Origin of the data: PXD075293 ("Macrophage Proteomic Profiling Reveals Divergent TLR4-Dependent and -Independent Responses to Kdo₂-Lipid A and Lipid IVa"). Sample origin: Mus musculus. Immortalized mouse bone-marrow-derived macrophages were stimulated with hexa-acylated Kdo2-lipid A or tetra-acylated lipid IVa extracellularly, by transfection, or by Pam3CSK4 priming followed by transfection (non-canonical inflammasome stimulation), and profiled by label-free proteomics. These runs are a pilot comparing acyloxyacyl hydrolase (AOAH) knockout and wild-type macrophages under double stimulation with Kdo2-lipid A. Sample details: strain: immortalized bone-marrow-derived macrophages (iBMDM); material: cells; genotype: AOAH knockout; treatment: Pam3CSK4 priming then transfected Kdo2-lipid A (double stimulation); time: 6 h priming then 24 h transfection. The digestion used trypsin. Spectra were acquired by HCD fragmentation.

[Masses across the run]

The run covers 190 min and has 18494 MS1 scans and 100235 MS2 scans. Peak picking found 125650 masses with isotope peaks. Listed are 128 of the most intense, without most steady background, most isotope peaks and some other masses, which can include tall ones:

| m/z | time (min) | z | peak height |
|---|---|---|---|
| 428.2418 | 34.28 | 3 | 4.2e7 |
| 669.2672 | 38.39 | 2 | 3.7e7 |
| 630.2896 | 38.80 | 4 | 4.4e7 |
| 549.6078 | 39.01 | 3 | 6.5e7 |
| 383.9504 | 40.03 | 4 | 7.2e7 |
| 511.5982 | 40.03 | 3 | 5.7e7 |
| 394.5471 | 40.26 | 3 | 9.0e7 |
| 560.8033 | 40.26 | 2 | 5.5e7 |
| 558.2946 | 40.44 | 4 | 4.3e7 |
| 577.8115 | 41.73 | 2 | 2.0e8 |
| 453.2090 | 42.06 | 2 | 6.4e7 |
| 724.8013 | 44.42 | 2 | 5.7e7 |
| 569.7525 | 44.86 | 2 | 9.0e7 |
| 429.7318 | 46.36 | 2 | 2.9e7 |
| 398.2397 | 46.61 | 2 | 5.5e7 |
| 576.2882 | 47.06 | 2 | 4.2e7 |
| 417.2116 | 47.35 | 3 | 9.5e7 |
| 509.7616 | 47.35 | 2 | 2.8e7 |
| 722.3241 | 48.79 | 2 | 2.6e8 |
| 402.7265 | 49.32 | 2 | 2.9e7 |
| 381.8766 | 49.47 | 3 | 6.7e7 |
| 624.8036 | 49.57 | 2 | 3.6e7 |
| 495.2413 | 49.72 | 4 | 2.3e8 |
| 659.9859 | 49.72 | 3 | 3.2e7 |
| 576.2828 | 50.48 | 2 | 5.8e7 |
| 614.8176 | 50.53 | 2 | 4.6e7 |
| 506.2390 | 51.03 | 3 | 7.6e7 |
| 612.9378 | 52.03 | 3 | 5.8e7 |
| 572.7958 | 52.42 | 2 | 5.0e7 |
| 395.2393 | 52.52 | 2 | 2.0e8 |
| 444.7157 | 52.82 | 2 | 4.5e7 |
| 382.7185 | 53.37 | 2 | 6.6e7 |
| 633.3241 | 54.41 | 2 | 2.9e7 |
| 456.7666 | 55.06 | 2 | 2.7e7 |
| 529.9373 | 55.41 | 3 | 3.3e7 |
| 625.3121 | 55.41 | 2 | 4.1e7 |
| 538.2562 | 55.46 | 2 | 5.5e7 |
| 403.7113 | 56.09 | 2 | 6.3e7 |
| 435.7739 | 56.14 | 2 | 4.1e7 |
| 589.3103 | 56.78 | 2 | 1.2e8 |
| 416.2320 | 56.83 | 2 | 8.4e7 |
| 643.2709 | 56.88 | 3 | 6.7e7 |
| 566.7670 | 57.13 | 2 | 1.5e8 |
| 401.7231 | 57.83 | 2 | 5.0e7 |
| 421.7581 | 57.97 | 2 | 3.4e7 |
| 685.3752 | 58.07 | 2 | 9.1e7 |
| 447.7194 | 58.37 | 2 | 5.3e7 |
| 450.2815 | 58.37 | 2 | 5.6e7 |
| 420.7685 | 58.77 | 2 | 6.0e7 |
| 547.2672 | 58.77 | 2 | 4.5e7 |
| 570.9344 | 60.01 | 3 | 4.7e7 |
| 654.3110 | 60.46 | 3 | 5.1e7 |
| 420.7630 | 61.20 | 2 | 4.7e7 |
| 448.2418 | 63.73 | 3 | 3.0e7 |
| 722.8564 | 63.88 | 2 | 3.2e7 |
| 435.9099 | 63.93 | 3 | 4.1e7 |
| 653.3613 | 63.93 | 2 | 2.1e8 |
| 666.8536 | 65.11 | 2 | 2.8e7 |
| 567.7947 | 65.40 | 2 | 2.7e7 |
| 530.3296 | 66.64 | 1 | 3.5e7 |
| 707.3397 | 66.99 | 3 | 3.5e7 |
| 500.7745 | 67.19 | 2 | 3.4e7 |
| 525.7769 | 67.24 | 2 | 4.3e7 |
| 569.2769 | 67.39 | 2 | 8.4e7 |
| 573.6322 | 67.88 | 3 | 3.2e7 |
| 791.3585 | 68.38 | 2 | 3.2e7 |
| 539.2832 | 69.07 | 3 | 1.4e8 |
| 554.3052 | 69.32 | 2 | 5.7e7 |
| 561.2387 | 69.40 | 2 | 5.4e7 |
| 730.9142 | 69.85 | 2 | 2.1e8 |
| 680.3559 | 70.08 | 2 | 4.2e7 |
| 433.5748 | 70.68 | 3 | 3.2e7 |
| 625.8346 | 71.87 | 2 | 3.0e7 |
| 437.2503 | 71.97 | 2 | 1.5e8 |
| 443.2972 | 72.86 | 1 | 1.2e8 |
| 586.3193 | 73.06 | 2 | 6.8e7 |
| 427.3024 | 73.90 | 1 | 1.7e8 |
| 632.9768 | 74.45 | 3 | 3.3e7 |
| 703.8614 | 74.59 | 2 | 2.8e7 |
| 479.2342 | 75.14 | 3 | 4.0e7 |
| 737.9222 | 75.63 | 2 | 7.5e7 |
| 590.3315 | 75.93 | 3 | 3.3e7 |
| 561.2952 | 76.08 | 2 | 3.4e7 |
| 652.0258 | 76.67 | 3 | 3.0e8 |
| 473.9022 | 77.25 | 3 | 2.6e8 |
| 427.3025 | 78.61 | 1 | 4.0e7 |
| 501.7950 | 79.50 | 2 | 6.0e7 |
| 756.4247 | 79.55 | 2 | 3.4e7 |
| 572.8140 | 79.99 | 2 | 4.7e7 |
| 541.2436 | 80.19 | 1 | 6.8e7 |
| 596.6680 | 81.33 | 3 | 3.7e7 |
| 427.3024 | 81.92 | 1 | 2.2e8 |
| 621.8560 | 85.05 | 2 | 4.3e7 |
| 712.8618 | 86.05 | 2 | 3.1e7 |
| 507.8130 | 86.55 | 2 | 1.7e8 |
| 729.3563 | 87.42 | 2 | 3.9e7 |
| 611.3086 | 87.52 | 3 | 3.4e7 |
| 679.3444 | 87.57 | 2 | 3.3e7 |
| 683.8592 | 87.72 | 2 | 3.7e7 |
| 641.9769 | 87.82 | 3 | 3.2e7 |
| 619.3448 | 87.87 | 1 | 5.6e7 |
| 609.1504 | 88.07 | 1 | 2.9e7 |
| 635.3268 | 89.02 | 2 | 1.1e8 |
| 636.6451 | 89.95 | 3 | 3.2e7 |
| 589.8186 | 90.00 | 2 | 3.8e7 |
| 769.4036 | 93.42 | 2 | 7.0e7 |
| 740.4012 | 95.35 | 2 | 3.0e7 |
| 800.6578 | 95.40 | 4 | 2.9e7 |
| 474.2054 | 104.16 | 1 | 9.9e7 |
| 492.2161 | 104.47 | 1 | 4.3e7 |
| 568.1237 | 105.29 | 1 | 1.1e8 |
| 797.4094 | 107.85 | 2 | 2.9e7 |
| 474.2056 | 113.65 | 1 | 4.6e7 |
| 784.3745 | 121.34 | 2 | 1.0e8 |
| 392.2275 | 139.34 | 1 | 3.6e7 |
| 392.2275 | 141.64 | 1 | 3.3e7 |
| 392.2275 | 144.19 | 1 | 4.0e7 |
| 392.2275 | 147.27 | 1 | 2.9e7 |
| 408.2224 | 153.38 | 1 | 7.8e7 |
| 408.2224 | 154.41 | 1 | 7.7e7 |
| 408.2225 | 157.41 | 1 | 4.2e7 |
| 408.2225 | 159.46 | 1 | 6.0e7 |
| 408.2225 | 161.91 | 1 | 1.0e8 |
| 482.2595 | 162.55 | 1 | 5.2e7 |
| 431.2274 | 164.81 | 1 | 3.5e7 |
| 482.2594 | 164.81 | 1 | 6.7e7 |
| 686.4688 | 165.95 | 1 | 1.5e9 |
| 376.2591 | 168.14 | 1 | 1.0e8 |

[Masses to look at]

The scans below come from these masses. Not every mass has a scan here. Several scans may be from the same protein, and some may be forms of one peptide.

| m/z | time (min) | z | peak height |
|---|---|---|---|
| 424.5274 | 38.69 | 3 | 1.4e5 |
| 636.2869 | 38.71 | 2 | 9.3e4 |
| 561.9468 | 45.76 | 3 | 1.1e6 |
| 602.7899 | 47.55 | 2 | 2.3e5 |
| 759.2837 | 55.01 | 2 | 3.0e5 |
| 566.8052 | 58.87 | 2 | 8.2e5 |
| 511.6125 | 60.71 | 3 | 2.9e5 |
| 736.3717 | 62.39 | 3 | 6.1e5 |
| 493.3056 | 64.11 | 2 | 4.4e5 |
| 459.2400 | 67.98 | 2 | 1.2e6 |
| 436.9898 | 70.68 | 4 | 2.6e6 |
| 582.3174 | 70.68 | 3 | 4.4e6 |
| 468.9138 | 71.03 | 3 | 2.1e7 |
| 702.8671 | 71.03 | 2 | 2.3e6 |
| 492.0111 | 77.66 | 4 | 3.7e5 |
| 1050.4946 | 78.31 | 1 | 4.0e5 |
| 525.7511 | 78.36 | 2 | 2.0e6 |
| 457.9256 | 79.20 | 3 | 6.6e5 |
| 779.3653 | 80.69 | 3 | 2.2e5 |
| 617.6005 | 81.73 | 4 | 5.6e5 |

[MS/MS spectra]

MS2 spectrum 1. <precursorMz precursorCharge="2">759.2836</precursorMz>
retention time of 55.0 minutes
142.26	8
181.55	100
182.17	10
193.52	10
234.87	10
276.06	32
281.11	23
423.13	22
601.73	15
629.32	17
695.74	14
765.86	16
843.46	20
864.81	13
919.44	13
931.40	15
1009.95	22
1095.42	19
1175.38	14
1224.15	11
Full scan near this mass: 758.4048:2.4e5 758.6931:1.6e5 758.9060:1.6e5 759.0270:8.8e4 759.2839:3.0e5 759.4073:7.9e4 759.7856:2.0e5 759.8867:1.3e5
Peak labels: y8 = 1095.42 | b2 +DC(cam) = 276.06 | b3 +F = 423.13
Likeliest peptide: DC(cam)FGC(cam)LREWC(cam)D
Assignment confidence: tentative

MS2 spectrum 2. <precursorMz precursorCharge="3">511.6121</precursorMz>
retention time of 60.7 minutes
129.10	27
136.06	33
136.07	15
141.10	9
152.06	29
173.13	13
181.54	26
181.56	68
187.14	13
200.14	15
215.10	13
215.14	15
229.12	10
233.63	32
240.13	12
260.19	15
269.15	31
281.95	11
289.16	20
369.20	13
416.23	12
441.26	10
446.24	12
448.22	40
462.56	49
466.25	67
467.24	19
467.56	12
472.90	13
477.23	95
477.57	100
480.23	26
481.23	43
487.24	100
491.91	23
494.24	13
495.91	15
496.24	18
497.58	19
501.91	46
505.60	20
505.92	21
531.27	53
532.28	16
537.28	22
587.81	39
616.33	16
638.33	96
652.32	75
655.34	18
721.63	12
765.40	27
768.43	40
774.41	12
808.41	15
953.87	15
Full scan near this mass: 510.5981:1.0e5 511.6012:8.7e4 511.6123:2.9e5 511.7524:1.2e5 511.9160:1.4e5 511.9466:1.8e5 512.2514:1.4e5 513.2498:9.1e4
Peak labels: y3 +GHR = 369.20 | y4 +P = 466.25 | y4++ = 233.63 | y5 +A = 537.28 | y5++ = 269.15 | y6 +D = 652.32 | y7 +I = 765.40 | b5 = 655.34 | b6 +I = 768.43 | b7++ +I = 441.26 | imm. Y = 136.07
Likeliest peptide: KYYVTIIDAPGHR
Assignment confidence: confident

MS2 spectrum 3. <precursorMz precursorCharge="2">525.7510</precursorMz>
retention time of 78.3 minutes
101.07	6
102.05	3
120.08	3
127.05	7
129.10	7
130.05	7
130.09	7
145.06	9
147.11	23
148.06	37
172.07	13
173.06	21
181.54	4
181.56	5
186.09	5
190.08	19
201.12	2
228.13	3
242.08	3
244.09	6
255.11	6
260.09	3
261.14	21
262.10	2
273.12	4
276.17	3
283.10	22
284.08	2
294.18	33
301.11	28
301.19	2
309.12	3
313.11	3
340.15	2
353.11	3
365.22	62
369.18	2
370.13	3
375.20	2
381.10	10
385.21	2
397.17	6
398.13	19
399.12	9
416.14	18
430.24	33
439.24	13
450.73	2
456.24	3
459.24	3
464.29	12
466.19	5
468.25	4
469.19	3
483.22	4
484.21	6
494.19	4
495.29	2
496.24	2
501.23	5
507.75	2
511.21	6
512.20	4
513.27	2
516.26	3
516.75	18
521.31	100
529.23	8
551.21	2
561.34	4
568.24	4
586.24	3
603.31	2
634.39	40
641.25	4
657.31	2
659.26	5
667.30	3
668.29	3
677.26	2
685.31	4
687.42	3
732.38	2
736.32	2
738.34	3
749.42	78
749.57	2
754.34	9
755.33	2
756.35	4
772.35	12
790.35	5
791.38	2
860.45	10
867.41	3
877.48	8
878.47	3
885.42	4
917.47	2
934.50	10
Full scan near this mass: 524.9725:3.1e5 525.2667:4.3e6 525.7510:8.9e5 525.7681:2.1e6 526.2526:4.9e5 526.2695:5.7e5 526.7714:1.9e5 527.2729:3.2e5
Peak labels: y1 +E = 148.06 | y2 +L = 261.14 | b2 +DG = 173.06 | b3 +S = 260.09 | b8 = 677.26 | b9 +L = 790.35 | y1-H2O = 130.05 | b3-H2O = 242.08 | b4-H2O = 313.11 | b8-H2O = 659.26 | b9-H2O = 772.35 | a2 = 145.06 | imm. E = 102.05
Likeliest peptide: DGSASGTTLLE
Assignment confidence: confident

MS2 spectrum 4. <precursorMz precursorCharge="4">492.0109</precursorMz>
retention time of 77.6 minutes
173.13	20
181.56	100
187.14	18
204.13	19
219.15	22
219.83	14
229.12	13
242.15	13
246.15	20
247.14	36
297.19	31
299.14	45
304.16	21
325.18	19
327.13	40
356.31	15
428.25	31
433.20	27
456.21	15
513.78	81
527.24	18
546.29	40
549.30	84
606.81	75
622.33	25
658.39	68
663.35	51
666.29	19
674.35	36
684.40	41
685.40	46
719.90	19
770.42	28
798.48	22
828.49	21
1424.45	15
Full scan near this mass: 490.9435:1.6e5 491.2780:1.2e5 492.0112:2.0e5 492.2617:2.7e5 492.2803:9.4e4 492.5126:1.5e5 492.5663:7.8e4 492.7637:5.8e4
Peak labels: y3++ +FIK = 204.13 | y8++ = 513.78 | y9++ +A = 549.30 | y10++ +D = 606.81 | y11++ +I = 663.35 | y12++ +I = 719.90 | y13++ +T = 770.42 | b2 +YY = 327.13 | b4 +VT = 527.24 | b5-H2O = 622.33 | a2 = 299.14 | internal-ID = 229.12
Likeliest peptide: YYVTIIDAPGH(cam)RDFIK
Assignment confidence: doubtful
Not ruled out: YYVTIIDAPGHRDFIK(cam) (doubtful); YYVTIIDAPGHRD(cam)FIK (doubtful)
Positional isomers that this scan does not fully resolve.

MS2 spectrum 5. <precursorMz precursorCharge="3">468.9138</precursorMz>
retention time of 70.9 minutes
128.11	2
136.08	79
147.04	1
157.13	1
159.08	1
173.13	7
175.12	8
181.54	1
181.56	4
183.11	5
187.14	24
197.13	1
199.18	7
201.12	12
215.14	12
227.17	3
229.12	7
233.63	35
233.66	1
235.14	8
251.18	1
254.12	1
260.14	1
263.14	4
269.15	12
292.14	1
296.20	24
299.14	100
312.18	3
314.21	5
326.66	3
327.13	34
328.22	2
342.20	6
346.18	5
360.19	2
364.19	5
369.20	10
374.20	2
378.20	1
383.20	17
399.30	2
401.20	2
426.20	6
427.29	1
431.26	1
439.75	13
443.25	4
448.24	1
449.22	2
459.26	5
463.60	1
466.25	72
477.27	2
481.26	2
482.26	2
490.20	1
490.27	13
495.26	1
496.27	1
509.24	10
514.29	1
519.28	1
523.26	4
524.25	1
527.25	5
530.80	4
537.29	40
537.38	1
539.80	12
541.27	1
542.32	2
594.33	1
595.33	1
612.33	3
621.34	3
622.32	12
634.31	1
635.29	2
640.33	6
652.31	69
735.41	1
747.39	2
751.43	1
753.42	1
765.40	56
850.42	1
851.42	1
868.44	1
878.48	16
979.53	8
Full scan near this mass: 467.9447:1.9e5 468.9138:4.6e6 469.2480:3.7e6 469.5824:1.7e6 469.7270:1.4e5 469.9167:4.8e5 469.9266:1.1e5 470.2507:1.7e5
Relative to scan 2, the neutral mass is about 128.09 Da lighter. Recurring here: that scan's y3, y4, y4++, y5, y5++, y6 and y7. Shifted by that mass: that scan's b5 to 527.25 (b4 here), b6 to 640.33 (b5 here).
Peak labels: y1 +R = 175.12 | y2 +H = 312.18 | y3 +G = 369.20 | y4 +P = 466.25 | y4++ = 233.63 | y5 +A = 537.29 | y5++ = 269.15 | y6 +D = 652.31 | y6++ = 326.66 | y7 +I = 765.40 | y7++ = 383.20 | y8 +I = 878.48 | y8++ = 439.75 | y9 +T = 979.53 | y9++ = 490.27 | y10++ +V = 539.80 | y11++ +Y = 621.34 | b2 +YY = 327.13 | b3 +V = 426.20 | b4 +T = 527.25 | b5 +I = 640.33 | b6 +I = 753.42 | b7 +D = 868.44 | y4-H2O = 448.24 | y4-NH3 = 449.22 | y6-H2O = 634.31 | y6-NH3 = 635.29 | y7-H2O = 747.39 | y7-H2O++ = 374.20 | y9-H2O++ = 481.26 | y10-H2O++ = 530.80 | y11-H2O++ = 612.33 | b4-H2O = 509.24 | b5-H2O = 622.32 | b6-H2O = 735.41 | a2 = 299.14 | internal-VT-CO = 173.13 | internal-VT-H2O = 183.11 | internal-TI-CO = 187.14 | internal-TI-H2O = 197.13 | internal-II-CO = 199.18 | internal-VT = 201.12 | internal-TI = 215.14 | internal-II = 227.17 | internal-ID = 229.12 | internal-YV-CO = 235.14 | internal-YV = 263.14 | internal-PGH = 292.14 | internal-VTI-H2O = 296.20 | internal-VTI = 314.21 | internal-TII = 328.22 | internal-IID = 342.20 | internal-YVT-H2O = 346.18 | internal-YVT = 364.19 | internal-VTII = 427.29 | internal-TIID = 443.25 | internal-YVTI = 477.27 | imm. Y = 136.08
Likeliest peptide: YYVTIIDAPGHR
Assignment confidence: confident

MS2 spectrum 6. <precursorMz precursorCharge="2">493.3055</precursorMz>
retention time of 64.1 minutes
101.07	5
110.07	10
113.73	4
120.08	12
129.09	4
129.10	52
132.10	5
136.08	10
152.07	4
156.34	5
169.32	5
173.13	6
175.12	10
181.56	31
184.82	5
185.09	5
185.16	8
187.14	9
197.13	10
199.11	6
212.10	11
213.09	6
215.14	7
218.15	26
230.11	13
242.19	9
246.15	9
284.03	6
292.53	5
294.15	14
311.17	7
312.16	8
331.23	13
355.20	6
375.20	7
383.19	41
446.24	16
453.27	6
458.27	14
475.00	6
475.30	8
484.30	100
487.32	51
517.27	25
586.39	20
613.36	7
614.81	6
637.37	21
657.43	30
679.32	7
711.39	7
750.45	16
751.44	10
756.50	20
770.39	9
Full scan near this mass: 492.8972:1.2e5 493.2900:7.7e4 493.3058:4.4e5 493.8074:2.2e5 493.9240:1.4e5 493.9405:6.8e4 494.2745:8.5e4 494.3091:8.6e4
Peak labels: y2 +KA = 218.15 | y3 +I = 331.23 | y5 +GV = 487.32 | y6 +V = 586.39 | y7 +A = 657.43 | y8 +V = 756.50 | b2 +QT = 230.11 | b2-H2O = 212.10 | b2-NH3 = 213.09 | b3-H2O = 311.17 | b3-NH3 = 312.16 | b4-NH3 = 383.19 | b7-H2O = 637.37 | b8-H2O = 750.45 | a1 = 101.07 | parent-H2O++ = 484.30 | internal-IK = 242.19
Likeliest peptide: QTVAVGVIKA
Assignment confidence: confident

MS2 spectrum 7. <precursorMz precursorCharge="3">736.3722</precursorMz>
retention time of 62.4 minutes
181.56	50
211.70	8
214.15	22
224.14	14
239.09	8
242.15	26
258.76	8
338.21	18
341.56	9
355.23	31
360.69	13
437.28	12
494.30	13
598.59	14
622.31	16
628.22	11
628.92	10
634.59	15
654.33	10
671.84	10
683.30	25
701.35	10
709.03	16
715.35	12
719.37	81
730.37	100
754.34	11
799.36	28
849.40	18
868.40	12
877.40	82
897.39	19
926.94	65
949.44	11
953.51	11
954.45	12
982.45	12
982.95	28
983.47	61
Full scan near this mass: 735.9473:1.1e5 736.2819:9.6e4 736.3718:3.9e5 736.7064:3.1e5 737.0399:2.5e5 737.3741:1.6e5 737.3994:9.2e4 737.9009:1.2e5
Peak labels: y5 = 622.31 | y6 +P = 719.37 | y8 +TE = 949.44 | y13++ = 799.36 | y15++ +GV = 877.40 | y16++ +V = 926.94 | y17++ +I = 983.47 | b2 +QL = 242.15 | b3 +I = 355.23 | y6-H2O = 701.35 | y15-H2O++ = 868.40 | b2-H2O = 224.14 | b3-NH3 = 338.21 | b4-NH3 = 437.28 | b5-NH3 = 494.30 | b12-NH3++ = 671.84 | a2 = 214.15 | parent-H2O+++ = 730.37
Likeliest peptide: QLIVGVNK(cam)M(ox)DSTEPPYSQK
Assignment confidence: doubtful
Not ruled out: QLIVGVNKM(ox)D(cam)STEPPYSQK (doubtful); QLIVGVNKM(ox)DSTE(cam)PPYSQK (doubtful)
Positional isomers that this scan does not fully resolve.

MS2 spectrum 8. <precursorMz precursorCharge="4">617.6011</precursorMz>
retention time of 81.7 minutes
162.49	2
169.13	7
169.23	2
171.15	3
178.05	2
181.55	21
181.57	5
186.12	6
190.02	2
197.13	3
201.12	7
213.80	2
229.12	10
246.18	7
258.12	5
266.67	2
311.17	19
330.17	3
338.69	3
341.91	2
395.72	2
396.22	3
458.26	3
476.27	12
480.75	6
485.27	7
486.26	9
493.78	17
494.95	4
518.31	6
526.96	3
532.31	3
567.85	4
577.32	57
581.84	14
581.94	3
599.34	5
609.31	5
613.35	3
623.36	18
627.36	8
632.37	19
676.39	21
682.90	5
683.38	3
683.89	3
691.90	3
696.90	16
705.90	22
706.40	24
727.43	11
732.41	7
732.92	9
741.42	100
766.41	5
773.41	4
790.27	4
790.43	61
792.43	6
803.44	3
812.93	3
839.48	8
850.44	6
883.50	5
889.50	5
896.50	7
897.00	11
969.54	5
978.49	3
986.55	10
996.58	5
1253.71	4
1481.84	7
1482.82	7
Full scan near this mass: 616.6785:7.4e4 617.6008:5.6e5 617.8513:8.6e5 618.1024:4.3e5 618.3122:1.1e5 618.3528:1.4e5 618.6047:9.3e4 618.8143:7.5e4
Peak labels: y2 +VK = 246.18 | y4 +TE = 476.27 | y5 +T = 577.32 | y6 +V = 676.39 | y6++ = 338.69 | y7 +N = 790.43 | y7++ = 395.72 | y8 +V = 889.50 | y9 +P = 986.55 | y9++ = 493.78 | b2 +VE = 229.12 | b3 +T = 330.17 | b5 +GV = 486.26 | b6 +L = 599.34 | b7 +K = 727.43 | b14++ = 705.90 | b15 +A = 1481.84 | b15++ = 741.42 | b17++ +PV = 839.48 | b18++ +N = 896.50 | y4-H2O = 458.26 | y7-NH3 = 773.41 | y9-NH3++ = 485.27 | b14-H2O++ = 696.90 | b15-H2O++ = 732.41 | a2 = 201.12 | parent-NH3++++ = 613.35 | internal-PV-CO = 169.13 | internal-PV = 197.13 | internal-PVN = 311.17 | b14++ isotope = 706.40 | b15-H2O++ isotope = 732.92 | b18++ isotope = 897.00
Likeliest peptide: VETGVLKPGMVVTVAPVNVTTEVK
Assignment confidence: confident

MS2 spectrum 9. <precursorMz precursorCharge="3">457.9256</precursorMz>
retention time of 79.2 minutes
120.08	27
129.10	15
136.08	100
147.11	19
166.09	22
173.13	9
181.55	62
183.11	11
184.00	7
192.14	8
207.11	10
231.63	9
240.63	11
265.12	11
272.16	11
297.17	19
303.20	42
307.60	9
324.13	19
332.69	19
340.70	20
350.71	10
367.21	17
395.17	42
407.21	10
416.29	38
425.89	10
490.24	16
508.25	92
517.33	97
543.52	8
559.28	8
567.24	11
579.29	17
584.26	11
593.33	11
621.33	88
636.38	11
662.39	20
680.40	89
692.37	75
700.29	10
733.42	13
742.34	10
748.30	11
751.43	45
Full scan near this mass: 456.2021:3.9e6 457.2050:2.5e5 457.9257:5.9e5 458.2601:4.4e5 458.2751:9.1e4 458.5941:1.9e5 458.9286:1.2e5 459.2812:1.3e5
Peak labels: y1 +K = 147.11 | y3 +GV = 303.20 | y4 +L = 416.29 | y5 +T = 517.33 | y6 +Y = 680.40 | y6++ = 340.70 | y7 +A = 751.43 | b2 +(cam)-EH = 324.13 | b3 +A = 395.17 | b4 +L = 508.25 | b5 +L = 621.33 | b6 +A = 692.37 | y1-H2O = 129.10 | y6-H2O = 662.39 | y7-H2O = 733.42 | y7-H2O++ = 367.21 | b4-H2O = 490.24 | internal-YT = 265.12 | internal-TLG = 272.16 | imm. Y = 136.08
Likeliest peptide: (cam)-EHALLAYTLGVK
Assignment confidence: tentative
Not ruled out: EH(cam)ALLAYTLGVK (doubtful); E(cam)HALLAYTLGVK (doubtful)
Positional isomers that this scan does not fully resolve.

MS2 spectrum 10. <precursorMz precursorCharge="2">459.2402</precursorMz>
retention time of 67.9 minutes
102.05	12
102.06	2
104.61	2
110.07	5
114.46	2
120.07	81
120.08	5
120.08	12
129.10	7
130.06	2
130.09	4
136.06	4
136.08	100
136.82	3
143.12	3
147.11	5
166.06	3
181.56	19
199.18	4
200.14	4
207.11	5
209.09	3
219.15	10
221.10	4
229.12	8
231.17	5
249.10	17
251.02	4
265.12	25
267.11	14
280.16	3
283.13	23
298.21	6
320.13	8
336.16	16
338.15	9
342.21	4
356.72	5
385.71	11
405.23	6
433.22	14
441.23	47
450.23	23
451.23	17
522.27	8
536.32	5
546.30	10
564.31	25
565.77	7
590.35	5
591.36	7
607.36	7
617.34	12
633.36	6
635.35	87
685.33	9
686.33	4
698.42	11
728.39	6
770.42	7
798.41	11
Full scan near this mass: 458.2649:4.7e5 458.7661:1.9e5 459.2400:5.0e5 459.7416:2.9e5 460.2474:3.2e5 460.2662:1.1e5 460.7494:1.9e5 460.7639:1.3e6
Peak labels: y1 +T = 120.07 | y2 +Y = 283.13 | b2 +EH = 267.11 | b3 +A = 338.15 | b4 +L = 451.23 | b5 +L = 564.31 | b6 +A = 635.35 | b7 +Y = 798.41 | y2-H2O = 265.12 | y3-H2O = 336.16 | y6-H2O = 633.36 | y7-H2O = 770.42 | y7-H2O++ = 385.71 | b2-H2O = 249.10 | b3-H2O = 320.13 | b4-H2O = 433.22 | b5-H2O = 546.30 | b6-H2O = 617.34 | a1 = 102.05 | a5 = 536.32 | a6 = 607.36 | parent-H2O++ = 450.23 | internal-ALL = 298.21 | imm. H = 110.07 | imm. Y = 136.08
Likeliest peptide: EHALLAYT
Assignment confidence: confident

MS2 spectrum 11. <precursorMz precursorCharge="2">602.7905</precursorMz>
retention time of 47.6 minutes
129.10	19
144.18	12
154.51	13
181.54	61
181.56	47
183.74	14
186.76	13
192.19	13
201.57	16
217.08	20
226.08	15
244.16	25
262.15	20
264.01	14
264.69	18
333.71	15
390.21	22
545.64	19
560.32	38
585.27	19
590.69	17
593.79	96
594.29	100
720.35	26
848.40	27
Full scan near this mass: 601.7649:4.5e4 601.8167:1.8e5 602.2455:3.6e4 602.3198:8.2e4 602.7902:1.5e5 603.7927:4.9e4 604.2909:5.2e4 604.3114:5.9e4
Peak labels: y2 +SR = 262.15 | y3 +Q = 390.21 | y5 +GL = 560.32 | y6 +C(cam) = 720.35 | y7 +Q = 848.40 | b2-H2O = 226.08 | parent-H2O++ = 593.79 | parent-NH3++ = 594.29
Likeliest peptide: QDIQC(cam)GLQSR
Assignment confidence: confident

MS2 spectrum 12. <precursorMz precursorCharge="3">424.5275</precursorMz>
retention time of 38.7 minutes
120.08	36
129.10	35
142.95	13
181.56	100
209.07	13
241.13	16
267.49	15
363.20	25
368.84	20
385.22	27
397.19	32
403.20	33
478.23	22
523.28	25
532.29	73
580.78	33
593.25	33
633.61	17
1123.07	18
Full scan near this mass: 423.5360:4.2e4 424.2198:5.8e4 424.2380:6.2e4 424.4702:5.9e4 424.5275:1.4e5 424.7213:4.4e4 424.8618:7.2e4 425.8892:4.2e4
Peak labels: y3 +TSR = 363.20 | y4 +D = 478.23 | y5 +D = 593.25 | b3 +RVE = 385.22 | b4 +F = 532.29 | b2-NH3++ = 120.08 | parent-CH4SO+++ = 403.20
Likeliest peptide: RVEFM(ox)DDTSR
Assignment confidence: confident

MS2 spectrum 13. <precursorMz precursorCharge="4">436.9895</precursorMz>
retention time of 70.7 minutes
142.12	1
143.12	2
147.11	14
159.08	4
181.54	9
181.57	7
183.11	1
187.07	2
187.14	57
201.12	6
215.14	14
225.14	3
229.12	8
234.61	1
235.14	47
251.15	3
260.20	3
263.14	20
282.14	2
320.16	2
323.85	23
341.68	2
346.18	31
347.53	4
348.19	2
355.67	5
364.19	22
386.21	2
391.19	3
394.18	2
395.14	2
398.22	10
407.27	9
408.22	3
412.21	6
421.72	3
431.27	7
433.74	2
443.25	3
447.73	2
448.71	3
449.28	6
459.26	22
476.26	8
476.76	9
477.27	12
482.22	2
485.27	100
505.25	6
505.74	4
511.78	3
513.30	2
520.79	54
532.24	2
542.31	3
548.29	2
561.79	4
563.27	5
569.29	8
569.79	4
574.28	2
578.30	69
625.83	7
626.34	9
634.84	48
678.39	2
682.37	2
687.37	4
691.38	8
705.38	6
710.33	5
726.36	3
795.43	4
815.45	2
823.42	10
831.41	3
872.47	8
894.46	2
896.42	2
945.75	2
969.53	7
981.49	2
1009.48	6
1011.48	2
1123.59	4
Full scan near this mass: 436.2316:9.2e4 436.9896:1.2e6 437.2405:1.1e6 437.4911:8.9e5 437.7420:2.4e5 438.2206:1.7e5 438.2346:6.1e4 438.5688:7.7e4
Peak labels: y1 +K = 147.11 | y2 +I = 260.20 | y3 +F = 407.27 | y5 +RD = 678.39 | y6 +H = 815.45 | y7 +G = 872.47 | y8 +P = 969.53 | y8++ = 485.27 | y8+++ = 323.85 | y9++ +A = 520.79 | y9+++ = 347.53 | y10++ +D = 578.30 | y11++ +I = 634.84 | y12++ +I = 691.38 | b2 +YV = 263.14 | b3 +T = 364.19 | b4 +I = 477.27 | b6 +ID = 705.38 | y8-H2O++ = 476.26 | y8-NH3++ = 476.76 | y9-H2O++ = 511.78 | y10-H2O++ = 569.29 | y10-NH3++ = 569.79 | y11-H2O++ = 625.83 | y12-H2O++ = 682.37 | b3-H2O = 346.18 | b4-H2O = 459.26 | b6-H2O = 687.37 | a2 = 235.14 | a4 = 449.28 | internal-DA-CO = 159.08 | internal-VT-H2O = 183.11 | internal-DA = 187.07 | internal-TI-CO = 187.14 | internal-VT = 201.12 | internal-TI = 215.14 | internal-ID = 229.12 | internal-TIID = 443.25 | internal-PGHRD = 563.27 | internal-PGHRDF = 710.33 | y11-H2O++ isotope = 626.34
Likeliest peptide: YVTIIDAPGHRDFIK
Assignment confidence: confident

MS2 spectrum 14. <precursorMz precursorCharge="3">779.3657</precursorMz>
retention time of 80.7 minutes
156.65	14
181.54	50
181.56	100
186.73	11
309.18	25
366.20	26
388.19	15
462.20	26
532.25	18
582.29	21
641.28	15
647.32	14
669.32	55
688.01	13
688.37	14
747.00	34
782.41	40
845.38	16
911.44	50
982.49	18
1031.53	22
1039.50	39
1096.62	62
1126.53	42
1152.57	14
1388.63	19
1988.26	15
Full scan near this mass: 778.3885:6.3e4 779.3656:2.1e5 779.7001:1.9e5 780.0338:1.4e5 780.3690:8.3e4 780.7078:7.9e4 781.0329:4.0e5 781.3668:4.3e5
Peak labels: y5 = 582.29 | y6 +S = 669.32 | y7 +I = 782.41 | y8 +E = 911.44 | y9 +A = 982.49 | y10 +G = 1039.50 | y11 +S = 1126.53 | y13 +DF = 1388.63 | y16++ +PGF = 845.38 | b5 = 647.32 | b9++ = 532.25
Likeliest peptide: FQKENPGFDFSGAEISGNYTK
Assignment confidence: confident

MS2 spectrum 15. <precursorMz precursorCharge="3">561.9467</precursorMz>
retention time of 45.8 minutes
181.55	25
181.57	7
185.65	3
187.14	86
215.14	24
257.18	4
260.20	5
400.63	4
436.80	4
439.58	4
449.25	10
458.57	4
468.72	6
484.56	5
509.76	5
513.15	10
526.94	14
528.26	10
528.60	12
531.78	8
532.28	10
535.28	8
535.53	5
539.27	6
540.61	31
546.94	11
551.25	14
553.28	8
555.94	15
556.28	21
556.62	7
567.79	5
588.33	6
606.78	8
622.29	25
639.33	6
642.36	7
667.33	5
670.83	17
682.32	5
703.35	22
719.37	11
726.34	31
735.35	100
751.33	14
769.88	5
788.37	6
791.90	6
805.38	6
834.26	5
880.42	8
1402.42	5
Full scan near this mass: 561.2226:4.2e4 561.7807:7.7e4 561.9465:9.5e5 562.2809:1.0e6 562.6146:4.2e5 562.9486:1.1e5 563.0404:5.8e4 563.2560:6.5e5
Peak labels: y5 = 551.25 | y6 +A = 622.29 | y7 +E = 751.33 | y8++ +K(cam) = 468.72 | y10++ +FE = 606.78 | y11++ +K = 670.83 | y12++ +E = 735.35 | y13++ +I = 791.90 | y13+++ = 528.26 | b2 +TI = 215.14 | b8++ = 531.78 | b11++ +AAE = 667.33 | y12-CH4SO++ = 703.35 | y12-H2O++ = 726.34 | a2 = 187.14 | parent-CH4SO+++ = 540.61 | parent-H2O+++ = 555.94 | parent-NH3+++ = 556.28 | y13+++ isotope = 528.60
Likeliest peptide: TIEKFEK(cam)EAAEM(ox)GK
Assignment confidence: leaning

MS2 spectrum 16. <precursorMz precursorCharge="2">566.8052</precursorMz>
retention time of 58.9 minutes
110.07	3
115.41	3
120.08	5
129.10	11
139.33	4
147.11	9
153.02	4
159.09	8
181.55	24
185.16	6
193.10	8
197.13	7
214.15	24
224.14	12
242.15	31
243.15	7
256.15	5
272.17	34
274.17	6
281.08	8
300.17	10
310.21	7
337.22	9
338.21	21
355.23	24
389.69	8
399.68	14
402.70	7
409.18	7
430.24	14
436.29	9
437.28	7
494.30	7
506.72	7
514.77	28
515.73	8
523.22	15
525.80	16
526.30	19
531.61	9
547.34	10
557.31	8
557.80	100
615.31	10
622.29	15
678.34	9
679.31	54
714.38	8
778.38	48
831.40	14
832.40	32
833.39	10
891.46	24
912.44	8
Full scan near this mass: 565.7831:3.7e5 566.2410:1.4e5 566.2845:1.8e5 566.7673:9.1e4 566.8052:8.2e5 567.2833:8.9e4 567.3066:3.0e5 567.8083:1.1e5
Peak labels: y2 +M(ox)D = 281.08 | y3 +K = 409.18 | y4 +N = 523.22 | y5 +V = 622.29 | y6 +G = 679.31 | y7 +V = 778.38 | y7++ = 389.69 | y8 +I = 891.46 | b2 +QL = 242.15 | b3 +I = 355.23 | y6-CH4SO = 615.31 | y7-CH4SO = 714.38 | b2-H2O = 224.14 | b3-H2O = 337.22 | b3-NH3 = 338.21 | b4-H2O = 436.29 | b4-NH3 = 437.28 | b5-NH3 = 494.30 | a2 = 214.15 | parent-H2O++ = 557.80 | internal-NK = 243.15
Likeliest peptide: QLIVGVNKM(ox)D
Assignment confidence: confident

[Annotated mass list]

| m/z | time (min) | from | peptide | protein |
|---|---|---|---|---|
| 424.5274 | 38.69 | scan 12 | RVEFM(ox)DDTSR | Rps28 |
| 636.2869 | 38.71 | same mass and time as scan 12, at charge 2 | RVEFM(ox)DDTSR | Rps28 |
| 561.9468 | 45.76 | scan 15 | TIEKFEK(cam)EAAEM(ox)GK (uncertain) | Eef1a1 (or a close relative), if the peptide is right |
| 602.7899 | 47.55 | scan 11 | QDIQC(cam)GLQSR | Nudcd2 |
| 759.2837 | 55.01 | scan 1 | DC(cam)FGC(cam)LREWC(cam)D (uncertain) | Banf1, if the peptide is right |
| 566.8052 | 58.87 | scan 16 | QLIVGVNKM(ox)D | Eef1a1 (or a close relative) |
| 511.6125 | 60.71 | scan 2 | KYYVTIIDAPGHR | Eef1a1 |
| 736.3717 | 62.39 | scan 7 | QLIVGVNK(cam)M(ox)DSTEPPYSQK (only a guess) | Eef1a1, if the peptide is right |
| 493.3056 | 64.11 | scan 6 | QTVAVGVIKA | Eef1a1 |
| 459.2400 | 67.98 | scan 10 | EHALLAYT | Eef1a1 (or a close relative) |
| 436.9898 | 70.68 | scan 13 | YVTIIDAPGHRDFIK | Eef1a1 |
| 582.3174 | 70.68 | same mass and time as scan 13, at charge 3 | YVTIIDAPGHRDFIK | Eef1a1 |
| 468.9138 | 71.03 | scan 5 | YYVTIIDAPGHR | Eef1a1 |
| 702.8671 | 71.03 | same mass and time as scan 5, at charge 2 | YYVTIIDAPGHR | Eef1a1 |
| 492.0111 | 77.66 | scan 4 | YYVTIIDAPGH(cam)RDFIK (only a guess) | Eef1a1, if the peptide is right |
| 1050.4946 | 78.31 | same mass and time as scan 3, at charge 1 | DGSASGTTLLE | Eef1a1 |
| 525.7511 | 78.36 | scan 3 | DGSASGTTLLE | Eef1a1 |
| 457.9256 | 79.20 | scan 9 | (cam)-EHALLAYTLGVK (uncertain) | Eef1a1 (or a close relative), if the peptide is right |
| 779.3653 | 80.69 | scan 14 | FQKENPGFDFSGAEISGNYTK | Nudcd2 |
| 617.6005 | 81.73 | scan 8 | VETGVLKPGMVVTVAPVNVTTEVK | a variant or close relative of Eef1a1 |

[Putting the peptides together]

- Scans 2, 3, 5, 6, 8, 10, 13 and 16: 8 peptides of Elongation factor 1-alpha 1 (Eef1a1, P10126) or of its close relatives. Scans 4, 7, 9 and 15 may belong here too.
- Scans 11 and 14: 2 peptides of NudC domain-containing protein 2 (Nudcd2, Q9CQ48). These scans cover residues 41-50 and 127-147 of its 157 residues.